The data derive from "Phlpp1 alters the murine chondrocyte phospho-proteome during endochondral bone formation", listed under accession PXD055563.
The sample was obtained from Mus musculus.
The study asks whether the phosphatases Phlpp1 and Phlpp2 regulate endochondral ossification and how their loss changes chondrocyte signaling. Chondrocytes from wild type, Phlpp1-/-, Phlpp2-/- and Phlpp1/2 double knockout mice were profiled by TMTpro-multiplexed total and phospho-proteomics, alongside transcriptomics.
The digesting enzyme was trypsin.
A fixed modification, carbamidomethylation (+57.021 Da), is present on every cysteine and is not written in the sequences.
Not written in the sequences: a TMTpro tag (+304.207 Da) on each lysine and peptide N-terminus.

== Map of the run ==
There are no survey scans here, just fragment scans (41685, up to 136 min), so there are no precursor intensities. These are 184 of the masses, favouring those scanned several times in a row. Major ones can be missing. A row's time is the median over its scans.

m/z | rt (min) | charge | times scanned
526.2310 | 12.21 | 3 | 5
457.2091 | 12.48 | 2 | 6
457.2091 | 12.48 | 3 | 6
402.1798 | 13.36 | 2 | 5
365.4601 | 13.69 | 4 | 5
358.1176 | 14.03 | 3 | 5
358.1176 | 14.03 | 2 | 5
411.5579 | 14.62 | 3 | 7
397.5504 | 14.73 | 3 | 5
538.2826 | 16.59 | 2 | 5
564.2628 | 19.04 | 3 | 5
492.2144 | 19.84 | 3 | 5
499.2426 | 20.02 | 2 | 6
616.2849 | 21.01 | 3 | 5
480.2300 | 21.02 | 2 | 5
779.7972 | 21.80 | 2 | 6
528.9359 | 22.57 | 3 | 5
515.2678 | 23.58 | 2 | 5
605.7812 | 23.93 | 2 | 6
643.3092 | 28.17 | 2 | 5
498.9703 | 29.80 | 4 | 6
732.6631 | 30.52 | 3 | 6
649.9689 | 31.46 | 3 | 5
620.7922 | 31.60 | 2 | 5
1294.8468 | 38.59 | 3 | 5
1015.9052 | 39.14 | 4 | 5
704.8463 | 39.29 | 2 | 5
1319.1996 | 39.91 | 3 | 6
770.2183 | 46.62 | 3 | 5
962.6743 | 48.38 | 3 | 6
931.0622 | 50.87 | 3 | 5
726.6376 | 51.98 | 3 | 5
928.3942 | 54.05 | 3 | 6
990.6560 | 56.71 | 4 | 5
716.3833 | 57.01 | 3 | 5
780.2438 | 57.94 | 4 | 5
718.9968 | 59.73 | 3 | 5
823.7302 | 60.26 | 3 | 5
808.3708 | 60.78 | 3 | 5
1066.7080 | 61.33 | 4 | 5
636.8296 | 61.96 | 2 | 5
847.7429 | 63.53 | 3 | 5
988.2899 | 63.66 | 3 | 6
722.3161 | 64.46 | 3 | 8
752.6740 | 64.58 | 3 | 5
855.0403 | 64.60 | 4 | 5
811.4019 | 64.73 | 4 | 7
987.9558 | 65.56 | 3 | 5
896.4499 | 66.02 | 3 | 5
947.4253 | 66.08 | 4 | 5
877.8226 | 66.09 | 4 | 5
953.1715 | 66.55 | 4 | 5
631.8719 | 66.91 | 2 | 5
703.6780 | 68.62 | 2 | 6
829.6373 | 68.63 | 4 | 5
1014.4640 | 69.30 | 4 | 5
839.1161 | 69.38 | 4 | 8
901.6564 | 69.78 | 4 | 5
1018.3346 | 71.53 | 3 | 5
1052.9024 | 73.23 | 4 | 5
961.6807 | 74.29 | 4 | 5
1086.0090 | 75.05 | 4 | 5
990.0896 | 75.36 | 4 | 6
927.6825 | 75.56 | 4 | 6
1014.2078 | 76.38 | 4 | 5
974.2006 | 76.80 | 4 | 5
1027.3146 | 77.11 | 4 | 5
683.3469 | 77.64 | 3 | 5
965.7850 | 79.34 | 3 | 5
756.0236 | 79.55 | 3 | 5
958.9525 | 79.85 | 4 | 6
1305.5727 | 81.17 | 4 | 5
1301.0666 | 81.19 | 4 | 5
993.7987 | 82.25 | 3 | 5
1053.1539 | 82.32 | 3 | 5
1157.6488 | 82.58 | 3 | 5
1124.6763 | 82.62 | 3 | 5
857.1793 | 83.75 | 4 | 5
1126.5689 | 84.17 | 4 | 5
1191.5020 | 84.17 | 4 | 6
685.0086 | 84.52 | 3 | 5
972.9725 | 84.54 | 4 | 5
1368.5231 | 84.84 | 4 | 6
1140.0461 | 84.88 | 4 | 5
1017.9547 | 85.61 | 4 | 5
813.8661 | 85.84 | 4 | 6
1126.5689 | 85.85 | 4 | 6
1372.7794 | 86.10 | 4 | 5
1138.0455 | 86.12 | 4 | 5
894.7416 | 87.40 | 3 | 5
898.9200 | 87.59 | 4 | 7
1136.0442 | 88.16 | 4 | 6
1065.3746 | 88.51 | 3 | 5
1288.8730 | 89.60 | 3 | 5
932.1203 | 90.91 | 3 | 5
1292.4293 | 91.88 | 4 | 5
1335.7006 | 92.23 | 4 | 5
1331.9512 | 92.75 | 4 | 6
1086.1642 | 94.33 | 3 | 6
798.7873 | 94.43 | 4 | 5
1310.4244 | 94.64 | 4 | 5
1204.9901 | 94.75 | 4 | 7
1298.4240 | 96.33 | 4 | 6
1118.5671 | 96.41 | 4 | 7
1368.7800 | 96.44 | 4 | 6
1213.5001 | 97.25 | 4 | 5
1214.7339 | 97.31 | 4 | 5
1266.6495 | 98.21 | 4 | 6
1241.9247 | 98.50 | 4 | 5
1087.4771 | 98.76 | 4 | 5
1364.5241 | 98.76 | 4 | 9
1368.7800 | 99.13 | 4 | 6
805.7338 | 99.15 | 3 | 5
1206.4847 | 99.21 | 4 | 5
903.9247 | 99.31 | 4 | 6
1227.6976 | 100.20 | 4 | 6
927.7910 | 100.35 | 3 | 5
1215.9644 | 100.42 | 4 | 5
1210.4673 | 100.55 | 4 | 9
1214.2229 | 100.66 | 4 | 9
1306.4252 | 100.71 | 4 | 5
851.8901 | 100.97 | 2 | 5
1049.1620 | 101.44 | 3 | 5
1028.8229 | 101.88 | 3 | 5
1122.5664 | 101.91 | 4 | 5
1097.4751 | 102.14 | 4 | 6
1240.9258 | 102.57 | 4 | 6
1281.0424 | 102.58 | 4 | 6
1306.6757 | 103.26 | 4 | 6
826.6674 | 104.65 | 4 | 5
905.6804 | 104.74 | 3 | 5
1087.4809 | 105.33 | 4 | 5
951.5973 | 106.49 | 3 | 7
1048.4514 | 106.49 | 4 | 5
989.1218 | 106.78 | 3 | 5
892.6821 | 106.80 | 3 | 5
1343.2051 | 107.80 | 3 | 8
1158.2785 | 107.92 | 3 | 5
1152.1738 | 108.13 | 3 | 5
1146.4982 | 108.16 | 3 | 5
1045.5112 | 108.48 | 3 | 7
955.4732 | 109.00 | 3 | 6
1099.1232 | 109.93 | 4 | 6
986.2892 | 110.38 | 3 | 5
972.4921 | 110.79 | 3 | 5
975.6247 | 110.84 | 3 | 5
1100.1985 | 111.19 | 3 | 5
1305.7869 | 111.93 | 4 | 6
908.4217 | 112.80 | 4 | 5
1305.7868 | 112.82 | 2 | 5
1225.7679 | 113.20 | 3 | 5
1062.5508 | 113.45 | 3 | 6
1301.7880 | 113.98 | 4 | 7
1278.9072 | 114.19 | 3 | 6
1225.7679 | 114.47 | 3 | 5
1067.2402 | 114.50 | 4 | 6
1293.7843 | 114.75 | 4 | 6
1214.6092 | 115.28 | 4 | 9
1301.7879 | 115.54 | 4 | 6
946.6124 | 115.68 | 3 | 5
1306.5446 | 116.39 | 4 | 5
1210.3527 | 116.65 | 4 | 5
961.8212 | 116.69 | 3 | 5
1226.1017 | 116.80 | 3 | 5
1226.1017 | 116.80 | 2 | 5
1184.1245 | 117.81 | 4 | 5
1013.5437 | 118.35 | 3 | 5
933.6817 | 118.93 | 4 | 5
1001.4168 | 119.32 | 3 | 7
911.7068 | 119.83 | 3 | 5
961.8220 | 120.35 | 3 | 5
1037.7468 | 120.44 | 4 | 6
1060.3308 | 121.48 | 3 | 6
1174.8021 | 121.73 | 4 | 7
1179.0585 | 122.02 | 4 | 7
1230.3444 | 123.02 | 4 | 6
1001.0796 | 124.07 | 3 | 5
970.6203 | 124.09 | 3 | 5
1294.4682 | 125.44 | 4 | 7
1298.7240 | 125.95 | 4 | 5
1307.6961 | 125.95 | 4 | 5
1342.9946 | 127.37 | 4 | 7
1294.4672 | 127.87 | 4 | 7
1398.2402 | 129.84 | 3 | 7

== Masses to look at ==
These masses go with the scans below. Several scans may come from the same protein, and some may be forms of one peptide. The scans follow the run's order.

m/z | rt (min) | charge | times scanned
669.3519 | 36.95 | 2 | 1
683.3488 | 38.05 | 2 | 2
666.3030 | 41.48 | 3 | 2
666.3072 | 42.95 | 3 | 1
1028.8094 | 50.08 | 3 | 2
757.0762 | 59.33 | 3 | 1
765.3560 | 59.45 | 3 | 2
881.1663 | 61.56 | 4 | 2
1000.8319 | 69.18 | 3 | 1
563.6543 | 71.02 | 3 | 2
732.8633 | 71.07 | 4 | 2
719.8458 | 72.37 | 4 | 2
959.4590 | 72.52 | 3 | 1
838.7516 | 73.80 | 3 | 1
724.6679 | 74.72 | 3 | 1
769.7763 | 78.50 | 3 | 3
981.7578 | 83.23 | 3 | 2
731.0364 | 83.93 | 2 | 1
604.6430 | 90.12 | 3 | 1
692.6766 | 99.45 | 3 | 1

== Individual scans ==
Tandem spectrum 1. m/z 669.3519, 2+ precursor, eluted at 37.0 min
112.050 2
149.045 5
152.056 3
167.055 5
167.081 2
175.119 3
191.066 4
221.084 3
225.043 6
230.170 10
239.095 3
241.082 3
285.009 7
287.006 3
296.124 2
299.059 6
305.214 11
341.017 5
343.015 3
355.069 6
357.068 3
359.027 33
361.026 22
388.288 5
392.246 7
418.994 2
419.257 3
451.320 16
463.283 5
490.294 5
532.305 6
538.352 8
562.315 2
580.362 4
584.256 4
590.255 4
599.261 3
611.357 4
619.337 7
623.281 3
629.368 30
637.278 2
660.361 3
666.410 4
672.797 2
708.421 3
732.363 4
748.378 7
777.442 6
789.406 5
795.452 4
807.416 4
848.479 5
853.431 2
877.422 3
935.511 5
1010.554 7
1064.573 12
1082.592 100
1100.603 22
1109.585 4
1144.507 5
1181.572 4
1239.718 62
Best match: SAAGS[Phospho]EK
Estimated probability: 55%
Other possibilities: another sequence or form (confidence 45%)
Explained peaks:
  451.320 y1 +K
  580.362 y2 +E
  392.246 b1 +S
  463.283 b2 +A
  777.442 y5-H3PO4
  848.479 y6-H3PO4
  660.361 b5-H3PO4
  789.406 b6-H3PO4
  305.214 intact tag

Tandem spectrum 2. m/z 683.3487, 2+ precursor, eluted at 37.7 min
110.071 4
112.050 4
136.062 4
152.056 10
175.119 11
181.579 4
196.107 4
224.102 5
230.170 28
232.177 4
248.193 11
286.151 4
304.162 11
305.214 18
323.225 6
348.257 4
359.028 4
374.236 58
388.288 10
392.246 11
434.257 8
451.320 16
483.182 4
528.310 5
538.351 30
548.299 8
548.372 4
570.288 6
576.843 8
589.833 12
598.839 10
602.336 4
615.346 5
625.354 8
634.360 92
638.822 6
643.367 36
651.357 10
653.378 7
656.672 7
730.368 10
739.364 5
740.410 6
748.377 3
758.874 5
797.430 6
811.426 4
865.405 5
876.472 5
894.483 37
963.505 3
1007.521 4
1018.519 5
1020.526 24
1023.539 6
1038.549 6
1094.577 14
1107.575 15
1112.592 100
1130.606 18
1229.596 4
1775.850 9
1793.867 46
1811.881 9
Best match: S[Phospho]PGDSSK
Estimated probability: 75%
Other possibilities: S[Phospho]PGSDSK (confidence 25%)
These differ by one swap of neighbours.
Explained peaks under the best match:
  451.320 y1 +K
  538.351 y2 +S
  740.410 y4 +DS
  797.430 y5 +G
  894.483 y6 +P
  876.472 y6-H2O
  528.310 b3-H3PO4
  730.368 b5-H3PO4
  634.360 p-H3PO4 2+
  305.214 intact tag

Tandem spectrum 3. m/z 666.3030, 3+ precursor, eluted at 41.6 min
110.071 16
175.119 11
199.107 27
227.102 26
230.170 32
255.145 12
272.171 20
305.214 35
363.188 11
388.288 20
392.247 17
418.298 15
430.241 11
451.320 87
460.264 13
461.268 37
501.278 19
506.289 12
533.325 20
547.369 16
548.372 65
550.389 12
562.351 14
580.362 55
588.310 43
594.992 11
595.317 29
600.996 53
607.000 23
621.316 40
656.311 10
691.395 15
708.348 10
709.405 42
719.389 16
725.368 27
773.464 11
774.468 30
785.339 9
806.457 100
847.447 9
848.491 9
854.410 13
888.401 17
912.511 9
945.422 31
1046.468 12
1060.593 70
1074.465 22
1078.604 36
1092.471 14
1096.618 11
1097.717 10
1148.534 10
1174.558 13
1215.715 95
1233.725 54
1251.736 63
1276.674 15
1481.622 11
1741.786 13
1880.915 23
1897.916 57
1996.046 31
Best match: SNDST[Phospho]DGEPEEK via the M+1 peak
Estimated probability: 85%
Other possibilities: SNDS[Phospho]TDGEPEEK via the M+1 peak (confidence 5%)
The fragments leave the site open.
Explained peaks under the best match:
  451.320 y1 +K
  580.362 y2 +E
  709.405 y3 +E
  806.457 y4 +P
  392.247 b1 +S
  506.289 b2 +N
  621.316 b3 +D
  708.348 b4 +S
  562.351 y2-H2O
  691.395 y3-H2O
  1092.471 b8-H3PO4
  305.214 intact tag

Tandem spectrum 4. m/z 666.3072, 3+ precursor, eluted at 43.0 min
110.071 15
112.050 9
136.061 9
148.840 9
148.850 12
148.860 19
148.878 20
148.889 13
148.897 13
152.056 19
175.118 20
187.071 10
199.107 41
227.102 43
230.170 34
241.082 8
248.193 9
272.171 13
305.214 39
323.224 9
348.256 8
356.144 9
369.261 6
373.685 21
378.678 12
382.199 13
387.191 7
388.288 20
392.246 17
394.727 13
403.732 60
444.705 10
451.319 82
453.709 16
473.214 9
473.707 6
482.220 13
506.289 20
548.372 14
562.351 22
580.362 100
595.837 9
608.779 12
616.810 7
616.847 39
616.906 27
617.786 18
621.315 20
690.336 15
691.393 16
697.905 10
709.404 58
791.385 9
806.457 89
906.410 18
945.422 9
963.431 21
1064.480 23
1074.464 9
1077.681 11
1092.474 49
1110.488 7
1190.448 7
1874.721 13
Best match: SNDS[Phospho]TDGEPEEK via the M+1 peak
Estimated probability: 80%
Other possibilities: SNDST[Phospho]DGEPEEK via the M+1 peak (confidence 20%)
The fragments leave the site open.
Explained peaks under the best match:
  451.319 y1 +K
  580.362 y2 +E
  709.404 y3 +E
  806.457 y4 +P
  403.732 y4 2+
  392.246 b1 +S
  506.289 b2 +N
  621.315 b3 +D
  1190.448 b8
  562.351 y2-H2O
  691.393 y3-H2O
  394.727 y4-H2O 2+
  690.336 b4-H3PO4
  791.385 b5-H3PO4
  906.410 b6-H3PO4
  963.431 b7-H3PO4
  1092.474 b8-H3PO4
  187.071 internal GE
  199.107 internal EP-CO
  227.102 internal EP
  356.144 internal EPE
  305.214 intact tag

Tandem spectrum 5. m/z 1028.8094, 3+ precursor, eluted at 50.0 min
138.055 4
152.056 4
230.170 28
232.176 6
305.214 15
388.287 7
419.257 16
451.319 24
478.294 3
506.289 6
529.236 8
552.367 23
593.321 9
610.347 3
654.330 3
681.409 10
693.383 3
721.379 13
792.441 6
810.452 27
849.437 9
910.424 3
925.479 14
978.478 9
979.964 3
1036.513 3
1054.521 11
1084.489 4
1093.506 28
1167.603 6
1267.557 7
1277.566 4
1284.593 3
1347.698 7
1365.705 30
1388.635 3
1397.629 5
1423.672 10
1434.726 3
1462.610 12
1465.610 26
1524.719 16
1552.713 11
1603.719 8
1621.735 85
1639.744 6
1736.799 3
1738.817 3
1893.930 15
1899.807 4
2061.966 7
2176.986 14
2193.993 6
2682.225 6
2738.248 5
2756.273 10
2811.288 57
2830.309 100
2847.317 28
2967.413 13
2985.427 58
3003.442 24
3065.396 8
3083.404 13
Best match: NSSQQEDSSRES[Phospho]PTLEDEETK
Estimated probability: 90%
Other possibilities: NSSQQEDSSRESPT[Phospho]LEDEETK (confidence 10%)
The fragments leave the site open.
Explained peaks under the best match:
  451.319 y1 +K
  552.367 y2 +T
  681.409 y3 +E
  810.452 y4 +E
  925.479 y5 +D
  1054.521 y6 +E
  1167.603 y7 +L
  1365.705 y9 +PT
  419.257 b1 +N
  506.289 b2 +S
  593.321 b3 +S
  721.379 b4 +Q
  849.437 b5 +Q
  978.478 b6 +E
  1093.506 b7 +D
  1423.672 b10 +SSR
  1552.713 b11 +E
  792.441 y4-H2O
  1036.513 y6-H2O
  1347.698 y9-H2O
  1434.726 y10-H3PO4
  1893.930 y14-H3PO4
  1284.593 y20-H3PO4 2+
  1621.735 b12-H3PO4
  1899.807 b14-H2O
  910.424 b14-H3PO4 2+
  2061.966 b16-H3PO4
  2176.986 b17-H3PO4
  478.294 a2
  693.383 a4
  1524.719 a11
  305.214 intact tag

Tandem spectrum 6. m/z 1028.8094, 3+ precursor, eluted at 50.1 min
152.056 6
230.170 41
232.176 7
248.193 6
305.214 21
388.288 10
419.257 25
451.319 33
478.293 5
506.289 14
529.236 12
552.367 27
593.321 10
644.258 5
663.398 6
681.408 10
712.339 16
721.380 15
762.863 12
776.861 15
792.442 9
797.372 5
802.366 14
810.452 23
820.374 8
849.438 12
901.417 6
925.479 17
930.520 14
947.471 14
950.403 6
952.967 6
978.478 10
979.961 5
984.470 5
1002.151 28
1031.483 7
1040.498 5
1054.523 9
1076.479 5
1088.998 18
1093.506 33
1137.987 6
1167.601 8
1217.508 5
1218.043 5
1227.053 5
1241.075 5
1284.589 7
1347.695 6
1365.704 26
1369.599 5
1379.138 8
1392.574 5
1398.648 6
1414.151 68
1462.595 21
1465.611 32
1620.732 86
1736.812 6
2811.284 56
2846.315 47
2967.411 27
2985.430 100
The same precursor as scan 5 and at about the same time. Recurring here: that scan's y1, y2, y3, y4, y5, y6, y7 and y9.
Best match: NSSQQEDSSRES[Phospho]PTLEDEETK
Estimated probability: 85%
Other possibilities: NSSQQEDSSRESPT[Phospho]LEDEETK (confidence 10%)
The fragments leave the site open.
Explained peaks under the best match:
  451.319 y1 +K
  552.367 y2 +T
  681.408 y3 +E
  810.452 y4 +E
  925.479 y5 +D
  1054.523 y6 +E
  1167.601 y7 +L
  1365.704 y9 +PT
  419.257 b1 +N
  506.289 b2 +S
  593.321 b3 +S
  721.380 b4 +Q
  849.438 b5 +Q
  978.478 b6 +E
  1093.506 b7 +D
  712.339 b10 2+ +SSR
  776.861 b11 2+ +E
  1137.987 b17 2+
  663.398 y3-H2O
  792.442 y4-H2O
  1347.695 y9-H2O
  947.471 y14-H3PO4 2+
  1241.075 y19-H3PO4 2+
  1284.589 y20-H3PO4 2+
  1076.479 b7-NH3
  950.403 b14-H2O 2+
  1031.483 b16-H3PO4 2+
  1088.998 b17-H3PO4 2+
  1218.043 b19-H3PO4 2+
  478.293 a2
  305.214 intact tag

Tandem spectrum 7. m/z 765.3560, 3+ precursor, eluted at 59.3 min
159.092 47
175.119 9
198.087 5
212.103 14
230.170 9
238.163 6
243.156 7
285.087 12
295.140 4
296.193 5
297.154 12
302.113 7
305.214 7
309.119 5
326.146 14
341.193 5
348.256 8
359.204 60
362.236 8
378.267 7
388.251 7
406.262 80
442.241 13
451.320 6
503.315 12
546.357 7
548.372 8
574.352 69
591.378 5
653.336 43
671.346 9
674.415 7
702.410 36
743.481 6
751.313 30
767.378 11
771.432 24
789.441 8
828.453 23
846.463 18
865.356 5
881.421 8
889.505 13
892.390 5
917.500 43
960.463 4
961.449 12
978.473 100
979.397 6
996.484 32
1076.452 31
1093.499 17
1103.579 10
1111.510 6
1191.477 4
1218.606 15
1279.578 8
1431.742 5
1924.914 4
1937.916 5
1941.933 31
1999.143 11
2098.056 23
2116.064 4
Best match: TPAQSGAWDPNNPNT[Phospho]PSR
Estimated probability: 98%
Other possibilities: nothing close
Explained peaks:
  175.119 y1 +R
  359.204 y3 +PS
  751.313 y6 +PNT[Phospho]
  865.356 y7 +N
  979.397 y8 +N
  1076.452 y9 +P
  1191.477 y10 +D
  406.262 b1 +T
  503.315 b2 +P
  574.352 b3 +A
  702.410 b4 +Q
  789.441 b5 +S
  846.463 b6 +G
  917.500 b7 +A
  1103.579 b8 +W
  1218.606 b9 +D
  341.193 y3-H2O
  442.241 y4-H3PO4
  653.336 y6-H3PO4
  767.378 y7-H3PO4
  881.421 y8-H3PO4
  978.473 y9-H3PO4
  1093.499 y10-H3PO4
  1279.578 y11-H3PO4
  771.432 b5-H2O
  828.453 b6-H2O
  378.267 a1
  546.357 a3
  674.415 a4
  889.505 a7
  212.103 internal PN
  297.154 internal PAQ
  302.113 internal WD
  326.146 internal PNN
  159.092 W immonium
  305.214 intact tag

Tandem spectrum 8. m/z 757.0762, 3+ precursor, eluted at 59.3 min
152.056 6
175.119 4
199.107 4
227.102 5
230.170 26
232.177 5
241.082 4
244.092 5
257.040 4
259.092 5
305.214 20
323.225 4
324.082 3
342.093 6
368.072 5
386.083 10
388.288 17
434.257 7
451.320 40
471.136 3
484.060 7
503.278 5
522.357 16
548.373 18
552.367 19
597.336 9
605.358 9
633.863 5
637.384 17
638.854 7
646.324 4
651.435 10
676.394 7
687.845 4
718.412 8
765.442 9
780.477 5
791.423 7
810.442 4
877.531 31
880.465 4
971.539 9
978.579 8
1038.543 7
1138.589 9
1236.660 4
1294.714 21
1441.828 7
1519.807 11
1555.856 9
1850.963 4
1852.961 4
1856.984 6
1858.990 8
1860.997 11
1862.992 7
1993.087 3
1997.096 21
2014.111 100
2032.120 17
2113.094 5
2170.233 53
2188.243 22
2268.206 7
Best match: ES[Phospho]KEETPEVTK
Estimated probability: 99%
Other possibilities: nothing close
Explained peaks:
  451.320 y1 +K
  552.367 y2 +T
  651.435 y3 +V
  780.477 y4 +E
  877.531 y5 +P
  978.579 y6 +T
  1236.660 y8 +EE
  434.257 b1 +E
  646.324 b5 2+
  503.278 b2-H3PO4
  597.336 b5-H3PO4 2+
  1294.714 b6-H3PO4
  687.845 b6-H2O 2+
  810.442 b9-H3PO4 2+
  305.214 intact tag

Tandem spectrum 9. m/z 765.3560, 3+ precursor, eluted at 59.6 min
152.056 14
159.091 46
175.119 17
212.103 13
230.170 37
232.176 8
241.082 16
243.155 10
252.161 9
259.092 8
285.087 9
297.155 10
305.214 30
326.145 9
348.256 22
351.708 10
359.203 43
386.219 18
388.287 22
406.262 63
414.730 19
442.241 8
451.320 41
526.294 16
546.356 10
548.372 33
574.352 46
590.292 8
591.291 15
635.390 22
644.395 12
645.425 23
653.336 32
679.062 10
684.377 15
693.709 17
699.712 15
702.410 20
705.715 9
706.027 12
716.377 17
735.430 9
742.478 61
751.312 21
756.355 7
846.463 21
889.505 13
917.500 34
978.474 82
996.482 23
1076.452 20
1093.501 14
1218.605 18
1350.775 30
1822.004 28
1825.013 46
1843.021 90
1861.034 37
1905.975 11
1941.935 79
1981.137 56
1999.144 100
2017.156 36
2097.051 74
The same precursor as scan 7 and at about the same time. The peaks in common include scan 7's b4, b6, b7, b9, y1, y3, y6 and y9.
Best match: TPAQSGAWDPNNPNT[Phospho]PSR
Estimated probability: 98%
Other possibilities: nothing close
Explained peaks:
  175.119 y1 +R
  359.203 y3 +PS
  751.312 y6 +PNT[Phospho]
  1076.452 y9 +PNN
  406.262 b1 +T
  574.352 b3 +PA
  702.410 b4 +Q
  846.463 b6 +SG
  917.500 b7 +A
  1218.605 b9 +WD
  442.241 y4-H3PO4
  653.336 y6-H3PO4
  978.474 y9-H3PO4
  1093.501 y10-H3PO4
  546.356 a3
  889.505 a7
  297.155 internal PAQ
  326.145 internal PNN
  159.091 W immonium
  305.214 intact tag

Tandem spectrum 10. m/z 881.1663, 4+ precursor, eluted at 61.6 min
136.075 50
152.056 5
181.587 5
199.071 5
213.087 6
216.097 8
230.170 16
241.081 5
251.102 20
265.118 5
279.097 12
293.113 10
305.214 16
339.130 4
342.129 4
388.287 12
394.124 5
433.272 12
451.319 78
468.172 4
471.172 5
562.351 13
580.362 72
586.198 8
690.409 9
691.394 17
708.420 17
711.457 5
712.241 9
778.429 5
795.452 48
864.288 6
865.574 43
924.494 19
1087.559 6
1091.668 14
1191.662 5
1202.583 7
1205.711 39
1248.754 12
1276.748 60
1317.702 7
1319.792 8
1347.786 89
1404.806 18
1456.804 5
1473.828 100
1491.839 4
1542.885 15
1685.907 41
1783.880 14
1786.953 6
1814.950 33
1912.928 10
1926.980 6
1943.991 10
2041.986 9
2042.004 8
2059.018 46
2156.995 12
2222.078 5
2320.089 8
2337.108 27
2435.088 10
Best match: QKPENAAGS[Phospho]PDEEDYDYESQEK
Estimated probability: 99%
Other possibilities: nothing close
Explained peaks:
  451.319 y1 +K
  580.362 y2 +E
  708.420 y3 +Q
  795.452 y4 +S
  924.494 y5 +E
  1087.559 y6 +Y
  1202.583 y7 +D
  433.272 b1 +Q
  865.574 b2 +K
  1091.668 b4 +PE
  1205.711 b5 +N
  1276.748 b6 +A
  1347.786 b7 +A
  1404.806 b8 +G
  1783.880 b11 +S[Phospho]PD
  1912.928 b12 +E
  2041.986 b13 +E
  2156.995 b14 +D
  2435.088 b16 +YD
  562.351 y2-H2O
  690.409 y3-H2O
  691.394 y3-NH3
  778.429 y4-NH3
  1473.828 b9-H3PO4
  1685.907 b11-H3PO4
  1814.950 b12-H3PO4
  1943.991 b13-H3PO4
  2059.018 b14-H3PO4
  2222.078 b15-H3PO4
  2337.108 b16-H3PO4
  1248.754 a6
  1319.792 a7
  213.087 internal PD
  216.097 internal SQ
  251.102 internal DY-CO
  265.118 internal YE-CO
  279.097 internal DY
  293.113 internal YE
  342.129 internal PDE
  394.124 internal DYD
  471.172 internal PDEE
  586.198 internal PDEED
  136.075 Y immonium
  305.214 intact tag

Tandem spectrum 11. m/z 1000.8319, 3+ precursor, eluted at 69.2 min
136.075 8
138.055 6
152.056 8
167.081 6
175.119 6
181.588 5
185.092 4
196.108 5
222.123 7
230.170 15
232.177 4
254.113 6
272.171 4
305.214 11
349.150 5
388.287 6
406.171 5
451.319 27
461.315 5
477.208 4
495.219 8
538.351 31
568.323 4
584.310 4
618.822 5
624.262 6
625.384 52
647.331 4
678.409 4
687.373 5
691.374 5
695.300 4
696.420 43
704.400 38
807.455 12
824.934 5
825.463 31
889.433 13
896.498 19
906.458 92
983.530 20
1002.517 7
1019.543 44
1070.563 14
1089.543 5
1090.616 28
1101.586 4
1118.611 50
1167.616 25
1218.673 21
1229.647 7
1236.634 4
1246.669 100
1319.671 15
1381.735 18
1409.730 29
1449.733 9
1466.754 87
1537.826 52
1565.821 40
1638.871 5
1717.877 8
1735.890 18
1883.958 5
Best match: RQDSDLVQYGVTS[Phospho]PSSAEASSK
Estimated probability: 90%
Other possibilities: RQDSDLVQYGVT[Phospho]SPSSAEASSK (confidence 5%)
The fragments leave the site open.
Explained peaks under the best match:
  451.319 y1 +K
  538.351 y2 +S
  625.384 y3 +S
  696.420 y4 +A
  825.463 y5 +E
  896.498 y6 +A
  983.530 y7 +S
  1070.563 y8 +S
  1167.616 y9 +P
  584.310 y9 2+
  461.315 b1 +R
  704.400 b3 +QD
  906.458 b5 +SD
  1019.543 b6 +L
  1118.611 b7 +V
  1246.669 b8 +Q
  1409.730 b9 +Y
  1466.754 b10 +G
  1565.821 b11 +V
  678.409 y4-H2O
  807.455 y5-H2O
  1236.634 y10-H3PO4
  618.822 y10-H3PO4 2+
  1883.958 y16-H3PO4
  687.373 b3-NH3
  889.433 b5-NH3
  1002.517 b6-NH3
  1101.586 b7-NH3
  1229.647 b8-NH3
  1449.733 b10-NH3
  824.934 b12-H2O 2+
  1735.890 b13-H3PO4
  1090.616 a7
  1218.673 a8
  1381.735 a9
  1537.826 a11
  167.081 internal PS-H2O
  185.092 internal PS
  349.150 internal QYG
  136.075 Y immonium
  305.214 intact tag

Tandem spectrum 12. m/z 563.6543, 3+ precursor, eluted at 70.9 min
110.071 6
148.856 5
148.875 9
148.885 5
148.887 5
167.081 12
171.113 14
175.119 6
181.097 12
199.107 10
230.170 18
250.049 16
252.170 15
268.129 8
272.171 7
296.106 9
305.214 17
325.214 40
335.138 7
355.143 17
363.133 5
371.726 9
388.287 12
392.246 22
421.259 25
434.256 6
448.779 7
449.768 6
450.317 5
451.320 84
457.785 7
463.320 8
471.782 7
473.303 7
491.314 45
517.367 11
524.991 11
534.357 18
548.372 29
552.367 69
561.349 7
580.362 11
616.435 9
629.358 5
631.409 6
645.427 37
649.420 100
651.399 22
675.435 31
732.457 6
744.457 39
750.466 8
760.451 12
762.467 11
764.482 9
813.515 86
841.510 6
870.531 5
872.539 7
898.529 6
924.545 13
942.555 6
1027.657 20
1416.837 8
Best match: SVALS[Phospho]PTPTK
Estimated probability: 98%
Other possibilities: nothing close
Explained peaks:
  451.320 y1 +K
  552.367 y2 +T
  649.420 y3 +P
  325.214 y3 2+
  750.466 y4 +T
  392.246 b1 +S
  491.314 b2 +V
  675.435 b4 +AL
  631.409 y3-H2O
  732.457 y4-H2O
  473.303 b2-H2O
  744.457 b5-H3PO4
  841.510 b6-H3PO4
  942.555 b7-H3PO4
  463.320 a2
  534.357 a3
  171.113 internal VA
  181.097 internal PT-H2O
  199.107 internal PT
  305.214 intact tag

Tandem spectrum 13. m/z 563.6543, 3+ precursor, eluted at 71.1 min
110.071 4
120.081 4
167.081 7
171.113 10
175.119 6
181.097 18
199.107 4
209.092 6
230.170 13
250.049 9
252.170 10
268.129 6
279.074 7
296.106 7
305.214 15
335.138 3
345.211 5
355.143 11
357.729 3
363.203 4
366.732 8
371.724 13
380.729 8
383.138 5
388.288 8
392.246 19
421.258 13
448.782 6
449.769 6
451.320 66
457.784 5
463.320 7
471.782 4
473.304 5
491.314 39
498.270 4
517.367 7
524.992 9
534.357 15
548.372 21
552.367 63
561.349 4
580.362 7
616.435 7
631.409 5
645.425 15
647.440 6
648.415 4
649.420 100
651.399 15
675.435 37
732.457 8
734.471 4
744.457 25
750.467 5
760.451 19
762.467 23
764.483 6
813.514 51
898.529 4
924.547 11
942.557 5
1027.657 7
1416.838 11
The same precursor as scan 12 and at about the same time. A modification may sit on another residue here, which would move the fragments between the two sites. The peaks in common include scan 12's b1, b2, b4, y1, y2 and y3.
Best match: SVALSPT[Phospho]PTK
Estimated probability: 75%
Other possibilities: SVALS[Phospho]PTPTK (confidence 25%)
The fragments leave the site open.
Explained peaks under the best match:
  451.320 y1 +K
  552.367 y2 +T
  649.420 y3 +P
  392.246 b1 +S
  491.314 b2 +V
  675.435 b4 +AL
  762.467 b5 +S
  631.409 y3-H2O
  732.457 y4-H3PO4
  366.732 y4-H3PO4 2+
  473.304 b2-H2O
  744.457 b5-H2O
  942.557 b7-H3PO4
  463.320 a2
  534.357 a3
  647.440 a4
  734.471 a5
  171.113 internal VA
  181.097 internal PT-H2O
  199.107 internal PT
  279.074 internal PT[Phospho]
  305.214 intact tag

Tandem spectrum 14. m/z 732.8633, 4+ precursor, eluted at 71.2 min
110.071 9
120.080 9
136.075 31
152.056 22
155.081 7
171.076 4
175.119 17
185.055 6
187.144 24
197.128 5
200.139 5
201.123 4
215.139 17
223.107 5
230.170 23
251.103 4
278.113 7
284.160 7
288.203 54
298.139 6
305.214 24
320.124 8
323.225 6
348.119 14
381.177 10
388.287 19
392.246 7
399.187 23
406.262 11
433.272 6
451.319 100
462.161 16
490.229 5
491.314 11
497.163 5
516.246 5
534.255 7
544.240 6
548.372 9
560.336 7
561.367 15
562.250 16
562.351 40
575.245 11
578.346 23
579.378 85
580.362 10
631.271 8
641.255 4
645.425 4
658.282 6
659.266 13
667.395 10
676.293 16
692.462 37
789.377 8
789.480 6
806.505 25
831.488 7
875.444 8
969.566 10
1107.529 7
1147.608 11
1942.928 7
Best match: SVSPGVTQAVVEEHCAS[Phospho]PEEK
Estimated probability: 50%
Other possibilities: SVSPGVT[Phospho]QAVVEEHCASPEEK (confidence 40%)
The fragments leave the site open.
Explained peaks under the best match:
  451.319 y1 +K
  580.362 y2 +E
  392.246 b1 +S
  491.314 b2 +V
  578.346 b3 +S
  831.488 b6 +PGV
  562.351 y2-H2O
  560.336 b3-H2O
  284.160 internal VSP
  110.071 H immonium
  305.214 intact tag

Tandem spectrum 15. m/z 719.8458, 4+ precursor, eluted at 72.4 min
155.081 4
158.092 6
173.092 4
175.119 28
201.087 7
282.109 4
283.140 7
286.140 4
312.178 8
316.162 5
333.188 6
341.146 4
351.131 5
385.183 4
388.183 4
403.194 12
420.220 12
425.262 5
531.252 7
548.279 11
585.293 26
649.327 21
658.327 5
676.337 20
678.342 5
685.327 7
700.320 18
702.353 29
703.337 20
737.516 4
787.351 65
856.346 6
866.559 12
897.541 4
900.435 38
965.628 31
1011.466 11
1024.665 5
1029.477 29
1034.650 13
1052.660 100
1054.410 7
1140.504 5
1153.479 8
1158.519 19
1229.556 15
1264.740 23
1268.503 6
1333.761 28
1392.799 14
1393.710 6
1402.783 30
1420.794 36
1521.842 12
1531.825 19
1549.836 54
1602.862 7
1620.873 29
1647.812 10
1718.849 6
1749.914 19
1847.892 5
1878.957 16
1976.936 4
Best match: KEVSPDS[Phospho]SEAEELSDCLHR
Estimated probability: 65%
Other possibilities: KEVSPDSS[Phospho]EAEELSDCLHR (confidence 30%)
The fragments leave the site open.
Explained peaks under the best match:
  175.119 y1 +R
  312.178 y2 +H
  425.262 y3 +L
  585.293 y4 +C
  700.320 y5 +D
  787.351 y6 +S
  900.435 y7 +L
  1029.477 y8 +E
  1158.519 y9 +E
  1229.556 y10 +A
  737.516 b1 +K
  866.559 b2 +E
  965.628 b3 +V
  1052.660 b4 +S
  1264.740 b6 +PD
  1647.812 b9 +S[Phospho]SE
  1718.849 b10 +A
  1847.892 b11 +E
  1976.936 b12 +E
  158.092 y1-NH3
  1011.466 y8-H2O
  1140.504 y9-H2O
  1034.650 b4-H2O
  1333.761 b7-H3PO4
  1420.794 b8-H3PO4
  1549.836 b9-H3PO4
  1620.873 b10-H3PO4
  1749.914 b11-H3PO4
  1878.957 b12-H3PO4
  1024.665 a4
  173.092 internal EA-CO
  201.087 internal EA

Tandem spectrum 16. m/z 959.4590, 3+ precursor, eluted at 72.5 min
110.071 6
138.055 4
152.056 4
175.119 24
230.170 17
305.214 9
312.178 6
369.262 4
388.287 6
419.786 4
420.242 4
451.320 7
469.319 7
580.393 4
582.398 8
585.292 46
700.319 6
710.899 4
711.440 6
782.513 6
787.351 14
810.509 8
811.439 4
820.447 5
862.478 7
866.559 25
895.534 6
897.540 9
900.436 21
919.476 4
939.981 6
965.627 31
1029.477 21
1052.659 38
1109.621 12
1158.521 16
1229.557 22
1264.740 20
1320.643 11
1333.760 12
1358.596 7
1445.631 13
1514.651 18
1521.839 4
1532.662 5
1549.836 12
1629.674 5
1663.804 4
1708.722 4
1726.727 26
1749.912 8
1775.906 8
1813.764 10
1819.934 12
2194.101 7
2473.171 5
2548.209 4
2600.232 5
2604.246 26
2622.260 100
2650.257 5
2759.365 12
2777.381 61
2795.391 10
Best match: KEVSPDS[Phospho]SEAEELSDCLHR
Estimated probability: 95%
Other possibilities: nothing close
Explained peaks:
  175.119 y1 +R
  312.178 y2 +H
  585.292 y4 +CL
  700.319 y5 +D
  787.351 y6 +S
  900.436 y7 +L
  1029.477 y8 +E
  1158.521 y9 +E
  1229.557 y10 +A
  1358.596 y11 +E
  1445.631 y12 +S
  369.262 b1 2+ +K
  866.559 b2 +E
  965.627 b3 +V
  1052.659 b4 +S
  1264.740 b6 +PD
  1514.651 y13-H3PO4
  1629.674 y14-H3PO4
  1726.727 y15-H3PO4
  1813.764 y16-H3PO4
  1333.760 b7-H3PO4
  710.899 b8-H3PO4 2+
  1549.836 b9-H3PO4
  1749.912 b11-H3PO4
  939.981 b12-H3PO4 2+
  2194.101 b15-H3PO4
  110.071 H immonium
  305.214 intact tag

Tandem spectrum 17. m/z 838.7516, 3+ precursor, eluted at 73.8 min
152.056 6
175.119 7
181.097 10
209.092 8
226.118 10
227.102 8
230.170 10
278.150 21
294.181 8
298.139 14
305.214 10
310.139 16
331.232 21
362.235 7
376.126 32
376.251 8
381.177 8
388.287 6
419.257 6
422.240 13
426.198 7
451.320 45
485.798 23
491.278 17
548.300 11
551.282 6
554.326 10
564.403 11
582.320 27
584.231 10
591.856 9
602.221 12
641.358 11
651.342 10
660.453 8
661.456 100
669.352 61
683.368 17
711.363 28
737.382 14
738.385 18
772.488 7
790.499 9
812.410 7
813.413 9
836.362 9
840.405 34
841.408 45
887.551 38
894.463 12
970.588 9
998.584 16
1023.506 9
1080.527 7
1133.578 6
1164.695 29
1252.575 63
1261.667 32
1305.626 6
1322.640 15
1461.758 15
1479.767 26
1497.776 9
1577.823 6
Best match: GGYSPQEGGDPPT[Phospho]PEPLK
Estimated probability: 99%
Other possibilities: nothing close
Explained peaks:
  451.320 y1 +K
  564.403 y2 +L
  661.456 y3 +P
  331.232 y3 2+
  790.499 y4 +E
  887.551 y5 +P
  362.235 b1 +G
  419.257 b2 +G
  582.320 b3 +Y
  669.352 b4 +S
  894.463 b6 +PQ
  1023.506 b7 +E
  1080.527 b8 +G
  1252.575 b10 +GD
  772.488 y4-H2O
  970.588 y6-H3PO4
  485.798 y6-H3PO4 2+
  1164.695 y8-H3PO4
  651.342 b4-H2O
  554.326 a3
  641.358 a4
  209.092 internal PE-H2O
  226.118 internal PQ
  227.102 internal PE
  310.139 internal DPP
  376.126 internal PPT[Phospho]
  584.231 internal PQEGGD
  602.221 internal PPT[Phospho]PE
  305.214 intact tag

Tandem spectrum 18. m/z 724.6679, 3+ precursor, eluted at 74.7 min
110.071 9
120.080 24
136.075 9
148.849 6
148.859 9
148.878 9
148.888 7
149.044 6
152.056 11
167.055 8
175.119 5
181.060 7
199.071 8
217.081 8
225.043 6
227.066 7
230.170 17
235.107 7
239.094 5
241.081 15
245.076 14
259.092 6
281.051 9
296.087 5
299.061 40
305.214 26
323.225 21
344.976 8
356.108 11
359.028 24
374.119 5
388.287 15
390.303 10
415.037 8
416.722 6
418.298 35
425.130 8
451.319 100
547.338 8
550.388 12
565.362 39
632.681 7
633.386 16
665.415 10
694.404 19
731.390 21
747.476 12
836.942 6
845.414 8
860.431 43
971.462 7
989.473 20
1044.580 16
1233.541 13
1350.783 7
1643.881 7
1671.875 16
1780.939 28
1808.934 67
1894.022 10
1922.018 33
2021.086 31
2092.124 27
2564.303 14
Best match: IES[Phospho]DEEEDFENK
Estimated probability: 99%
Other possibilities: nothing close
Explained peaks:
  451.319 y1 +K
  565.362 y2 +N
  694.404 y3 +E
  418.298 b1 +I
  547.338 b2 +E
  731.390 b4-H3PO4
  860.431 b5-H3PO4
  989.473 b6-H3PO4
  1233.541 b8-H3PO4
  390.303 a1
  356.108 internal DEE-H2O
  374.119 internal DEE
  120.080 F immonium
  305.214 intact tag

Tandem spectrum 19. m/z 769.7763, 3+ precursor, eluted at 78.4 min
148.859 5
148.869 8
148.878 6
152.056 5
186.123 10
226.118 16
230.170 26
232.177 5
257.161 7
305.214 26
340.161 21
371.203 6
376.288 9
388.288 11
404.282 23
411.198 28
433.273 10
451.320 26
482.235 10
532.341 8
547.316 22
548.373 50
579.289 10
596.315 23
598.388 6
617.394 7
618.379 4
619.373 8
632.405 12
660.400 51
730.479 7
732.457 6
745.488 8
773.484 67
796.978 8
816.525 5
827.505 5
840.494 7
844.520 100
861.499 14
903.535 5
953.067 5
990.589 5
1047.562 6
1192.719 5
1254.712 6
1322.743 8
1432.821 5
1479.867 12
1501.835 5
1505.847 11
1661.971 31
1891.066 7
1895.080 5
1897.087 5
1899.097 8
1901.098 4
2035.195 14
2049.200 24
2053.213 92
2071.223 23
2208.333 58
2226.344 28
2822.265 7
Best match: VQSLEGEKLS[Phospho]PK
Estimated probability: 99%
Other possibilities: nothing close
Explained peaks:
  451.320 y1 +K
  548.373 y2 +P
  404.282 b1 +V
  532.341 b2 +Q
  619.373 b3 +S
  732.457 b4 +L
  861.499 b5 +E
  1047.562 b7 +GE
  1479.867 b8 +K
  796.978 b9 2+ +L
  617.394 y3-H3PO4
  730.479 y4-H3PO4
  903.535 y11-H3PO4 2+
  1661.971 b10-H3PO4
  376.288 a1
  305.214 intact tag

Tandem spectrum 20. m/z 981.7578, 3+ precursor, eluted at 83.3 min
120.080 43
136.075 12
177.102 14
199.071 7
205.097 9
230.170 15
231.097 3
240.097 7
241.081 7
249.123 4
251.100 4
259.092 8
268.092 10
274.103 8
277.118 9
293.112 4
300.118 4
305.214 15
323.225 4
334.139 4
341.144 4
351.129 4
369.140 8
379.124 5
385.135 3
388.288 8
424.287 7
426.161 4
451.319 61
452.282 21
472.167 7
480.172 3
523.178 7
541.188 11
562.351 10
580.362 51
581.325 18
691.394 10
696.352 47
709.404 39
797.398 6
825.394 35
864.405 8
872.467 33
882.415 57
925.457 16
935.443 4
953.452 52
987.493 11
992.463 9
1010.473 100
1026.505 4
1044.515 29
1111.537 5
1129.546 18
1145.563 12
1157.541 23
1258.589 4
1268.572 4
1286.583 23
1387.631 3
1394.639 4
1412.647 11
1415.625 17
Best match: FEDEGAGFEESS[Phospho]ETGDYEEK
Estimated probability: 55%
Other possibilities: FEDEGAGFEES[Phospho]SETGDYEEK (confidence 45%)
The fragments leave the site open.
Explained peaks under the best match:
  451.319 y1 +K
  580.362 y2 +E
  709.404 y3 +E
  872.467 y4 +Y
  987.493 y5 +D
  1044.515 y6 +G
  1145.563 y7 +T
  452.282 b1 +F
  581.325 b2 +E
  696.352 b3 +D
  825.394 b4 +E
  882.415 b5 +G
  953.452 b6 +A
  1010.473 b7 +G
  1157.541 b8 +F
  1286.583 b9 +E
  1415.625 b10 +E
  562.351 y2-H2O
  691.394 y3-H2O
  1026.505 y6-H2O
  864.405 b5-H2O
  935.443 b6-H2O
  992.463 b7-H2O
  1268.572 b9-H2O
  424.287 a1
  797.398 a4
  925.457 a6
  1129.546 a8
  1258.589 a9
  1387.631 a10
  177.102 internal GF-CO
  205.097 internal GF
  231.097 internal ET
  241.081 internal EE-H2O
  249.123 internal FE-CO
  259.092 internal EE
  274.103 internal TGD
  277.118 internal FE
  293.112 internal YE
  334.139 internal GFE
  120.080 F immonium
  136.075 Y immonium
  305.214 intact tag

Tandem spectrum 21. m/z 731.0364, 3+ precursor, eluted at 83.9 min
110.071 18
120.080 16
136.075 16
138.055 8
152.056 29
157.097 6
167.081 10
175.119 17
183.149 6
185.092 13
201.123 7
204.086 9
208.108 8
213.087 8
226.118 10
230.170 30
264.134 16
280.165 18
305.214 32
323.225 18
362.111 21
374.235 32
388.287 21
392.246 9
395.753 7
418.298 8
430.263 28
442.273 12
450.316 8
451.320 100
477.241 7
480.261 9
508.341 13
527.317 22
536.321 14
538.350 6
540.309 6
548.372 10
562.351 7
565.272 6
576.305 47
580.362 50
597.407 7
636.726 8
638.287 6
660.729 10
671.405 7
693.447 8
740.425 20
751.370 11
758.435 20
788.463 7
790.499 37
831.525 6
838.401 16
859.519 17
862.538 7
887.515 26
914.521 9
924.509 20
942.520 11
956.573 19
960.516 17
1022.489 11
Best match: S[Phospho]PSLSPSPPS[Phospho]PIEK
Estimated probability: 80%
Other possibilities: SPS[Phospho]LSPSPPS[Phospho]PIEK (confidence 15%)
The fragments leave the site open.
Explained peaks under the best match:
  451.320 y1 +K
  580.362 y2 +E
  693.447 y3 +I
  790.499 y4 +P
  395.753 y4 2+
  576.305 y7 2+ +PPS[Phospho]
  562.351 y2-H2O
  859.519 y5-H3PO4
  430.263 y5-H3PO4 2+
  956.573 y6-H3PO4
  527.317 y7-H3PO4 2+
  638.287 b3-H2O
  671.405 b4-H3PO4
  751.370 b4-H2O
  758.435 b5-H3PO4
  838.401 b5-H2O
  942.520 b7-H3PO4
  1022.489 b7-H2O
  157.097 internal PS-CO
  167.081 internal PS-H2O
  185.092 internal PS
  201.123 internal SL
  362.111 internal PPS[Phospho]
  305.214 intact tag

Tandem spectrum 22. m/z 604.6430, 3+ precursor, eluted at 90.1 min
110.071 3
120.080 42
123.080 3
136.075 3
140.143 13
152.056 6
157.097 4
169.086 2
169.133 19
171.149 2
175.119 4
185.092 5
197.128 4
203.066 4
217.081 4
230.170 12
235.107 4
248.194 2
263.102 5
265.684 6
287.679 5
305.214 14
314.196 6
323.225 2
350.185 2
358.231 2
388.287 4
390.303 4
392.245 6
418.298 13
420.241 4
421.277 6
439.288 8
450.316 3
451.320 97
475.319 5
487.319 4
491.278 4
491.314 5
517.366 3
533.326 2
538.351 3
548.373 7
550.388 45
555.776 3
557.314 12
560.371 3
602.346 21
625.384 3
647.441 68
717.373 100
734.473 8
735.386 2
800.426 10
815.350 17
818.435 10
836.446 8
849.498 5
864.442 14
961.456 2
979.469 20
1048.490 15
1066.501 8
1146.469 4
Best match: LS[Phospho]DDFDSPVK via the M+1 peak
Estimated probability: 99%
Other possibilities: nothing close
Explained peaks:
  451.320 y1 +K
  550.388 y2 +V
  647.441 y3 +P
  734.473 y4 +S
  849.498 y5 +D
  418.298 b1 +L
  815.350 b4 +S[Phospho]DD
  487.319 b2-H3PO4
  602.346 b3-H3PO4
  717.373 b4-H3PO4
  864.442 b5-H3PO4
  979.469 b6-H3PO4
  1066.501 b7-H3PO4
  1146.469 b7-H2O
  390.303 a1
  157.097 internal SP-CO
  169.133 internal PV-CO
  185.092 internal SP
  197.128 internal PV
  203.066 internal DS
  235.107 internal DF-CO
  263.102 internal DF
  120.080 F immonium
  305.214 intact tag

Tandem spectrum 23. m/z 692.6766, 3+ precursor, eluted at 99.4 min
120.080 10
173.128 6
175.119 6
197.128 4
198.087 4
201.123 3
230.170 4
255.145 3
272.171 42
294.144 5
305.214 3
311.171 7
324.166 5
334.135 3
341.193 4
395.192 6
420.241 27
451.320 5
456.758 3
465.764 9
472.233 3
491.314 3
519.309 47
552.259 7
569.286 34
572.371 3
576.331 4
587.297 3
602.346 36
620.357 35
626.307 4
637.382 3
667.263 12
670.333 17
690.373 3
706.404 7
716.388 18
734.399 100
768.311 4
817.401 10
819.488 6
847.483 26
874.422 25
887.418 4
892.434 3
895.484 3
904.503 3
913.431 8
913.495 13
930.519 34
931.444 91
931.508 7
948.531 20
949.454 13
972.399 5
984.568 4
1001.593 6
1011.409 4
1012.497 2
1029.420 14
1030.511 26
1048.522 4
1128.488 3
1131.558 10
Best match: DVTNLTVGGFTPMS[Phospho]PR
Estimated probability: 99%
Other possibilities: nothing close
Explained peaks:
  175.119 y1 +R
  272.171 y2 +P
  667.263 y5 +PMS[Phospho]
  334.135 y5 2+
  768.311 y6 +T
  972.399 y8 +GF
  1029.420 y9 +G
  1128.488 y10 +V
  420.241 b1 +D
  519.309 b2 +V
  620.357 b3 +T
  734.399 b4 +N
  847.483 b5 +L
  948.531 b6 +T
  255.145 y2-NH3
  341.193 y3-H3PO4
  472.233 y4-H3PO4
  569.286 y5-H3PO4
  670.333 y6-H3PO4
  817.401 y7-H3PO4
  874.422 y8-H3PO4
  931.444 y9-H3PO4
  1011.409 y9-H2O
  1030.511 y10-H3PO4
  1131.558 y11-H3PO4
  602.346 b3-H2O
  716.388 b4-H2O
  930.519 b6-H2O
  931.508 b6-NH3
  491.314 a2
  706.404 a4
  819.488 a5
  173.128 internal VT-CO
  201.123 internal VT
  120.080 F immonium
  305.214 intact tag

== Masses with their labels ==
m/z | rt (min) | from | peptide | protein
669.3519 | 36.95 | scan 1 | SAAGS[Phospho]EK (uncertain) | Supt5h, if the peptide is right
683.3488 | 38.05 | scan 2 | S[Phospho]PGDSSK (uncertain) | Cbx8, if the peptide is right
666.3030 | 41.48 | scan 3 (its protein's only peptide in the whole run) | SNDST[Phospho]DGEPEEK via the M+1 peak (site uncertain) | Btaf1 (rests on one peptide)
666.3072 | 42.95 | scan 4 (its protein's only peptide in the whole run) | SNDS[Phospho]TDGEPEEK via the M+1 peak (site uncertain) | Btaf1 (rests on one peptide)
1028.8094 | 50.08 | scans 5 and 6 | NSSQQEDSSRES[Phospho]PTLEDEETK (site uncertain) | Rsf1
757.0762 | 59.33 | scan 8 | ES[Phospho]KEETPEVTK | Map1b
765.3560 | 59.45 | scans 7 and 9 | TPAQSGAWDPNNPNT[Phospho]PSR | Supt5h
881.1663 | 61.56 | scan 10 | QKPENAAGS[Phospho]PDEEDYDYESQEK | Map1b
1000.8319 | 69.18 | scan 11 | RQDSDLVQYGVTS[Phospho]PSSAEASSK (site uncertain) | Cbx8
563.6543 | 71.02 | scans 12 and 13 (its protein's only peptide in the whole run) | SVALS[Phospho]PTPTK | Zfp292 (rests on one peptide)
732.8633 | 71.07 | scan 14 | SVSPGVTQAVVEEHCAS[Phospho]PEEK (site uncertain) | Map1b
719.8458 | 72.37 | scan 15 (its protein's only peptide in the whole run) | KEVSPDS[Phospho]SEAEELSDCLHR (site uncertain) | Clcc1 (rests on one peptide)
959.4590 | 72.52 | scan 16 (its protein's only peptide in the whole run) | KEVSPDS[Phospho]SEAEELSDCLHR | Clcc1 (rests on one peptide)
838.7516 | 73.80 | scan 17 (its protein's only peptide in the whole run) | GGYSPQEGGDPPT[Phospho]PEPLK | Cavin4 (rests on one peptide)
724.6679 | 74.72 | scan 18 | IES[Phospho]DEEEDFENK | Rsf1
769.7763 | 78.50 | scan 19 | VQSLEGEKLS[Phospho]PK | Map1b
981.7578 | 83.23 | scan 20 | FEDEGAGFEESS[Phospho]ETGDYEEK (site uncertain) | Map1b
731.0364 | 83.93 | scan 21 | S[Phospho]PSLSPSPPS[Phospho]PIEK (site uncertain) | Map1b
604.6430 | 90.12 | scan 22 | LS[Phospho]DDFDSPVK via the M+1 peak | Rsf1
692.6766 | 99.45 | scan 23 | DVTNLTVGGFTPMS[Phospho]PR | Supt5h

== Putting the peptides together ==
- Scans 5, 6, 18 and 22: 3 peptides of Remodeling and spacing factor 1 (Rsf1, E9PWW9). These scans cover residues 221-241, 395-404 and 1345-1356 of its 1441 residues.
- Scans 7, 9 and 23: 2 peptides of Transcription elongation factor SPT5 (Supt5h, O55201). These scans cover residues 651-666 and 808-825 of its 1082 residues. Scan 1 may belong here too.
- Scans 8, 10, 14, 19, 20 and 21: 6 peptides of Microtubule-associated protein 1B (Map1b, P14873). These scans cover residues 560-570, 923-942, 1251-1264, 1291-1311, 1766-1777 and 1869-1890 of its 2464 residues.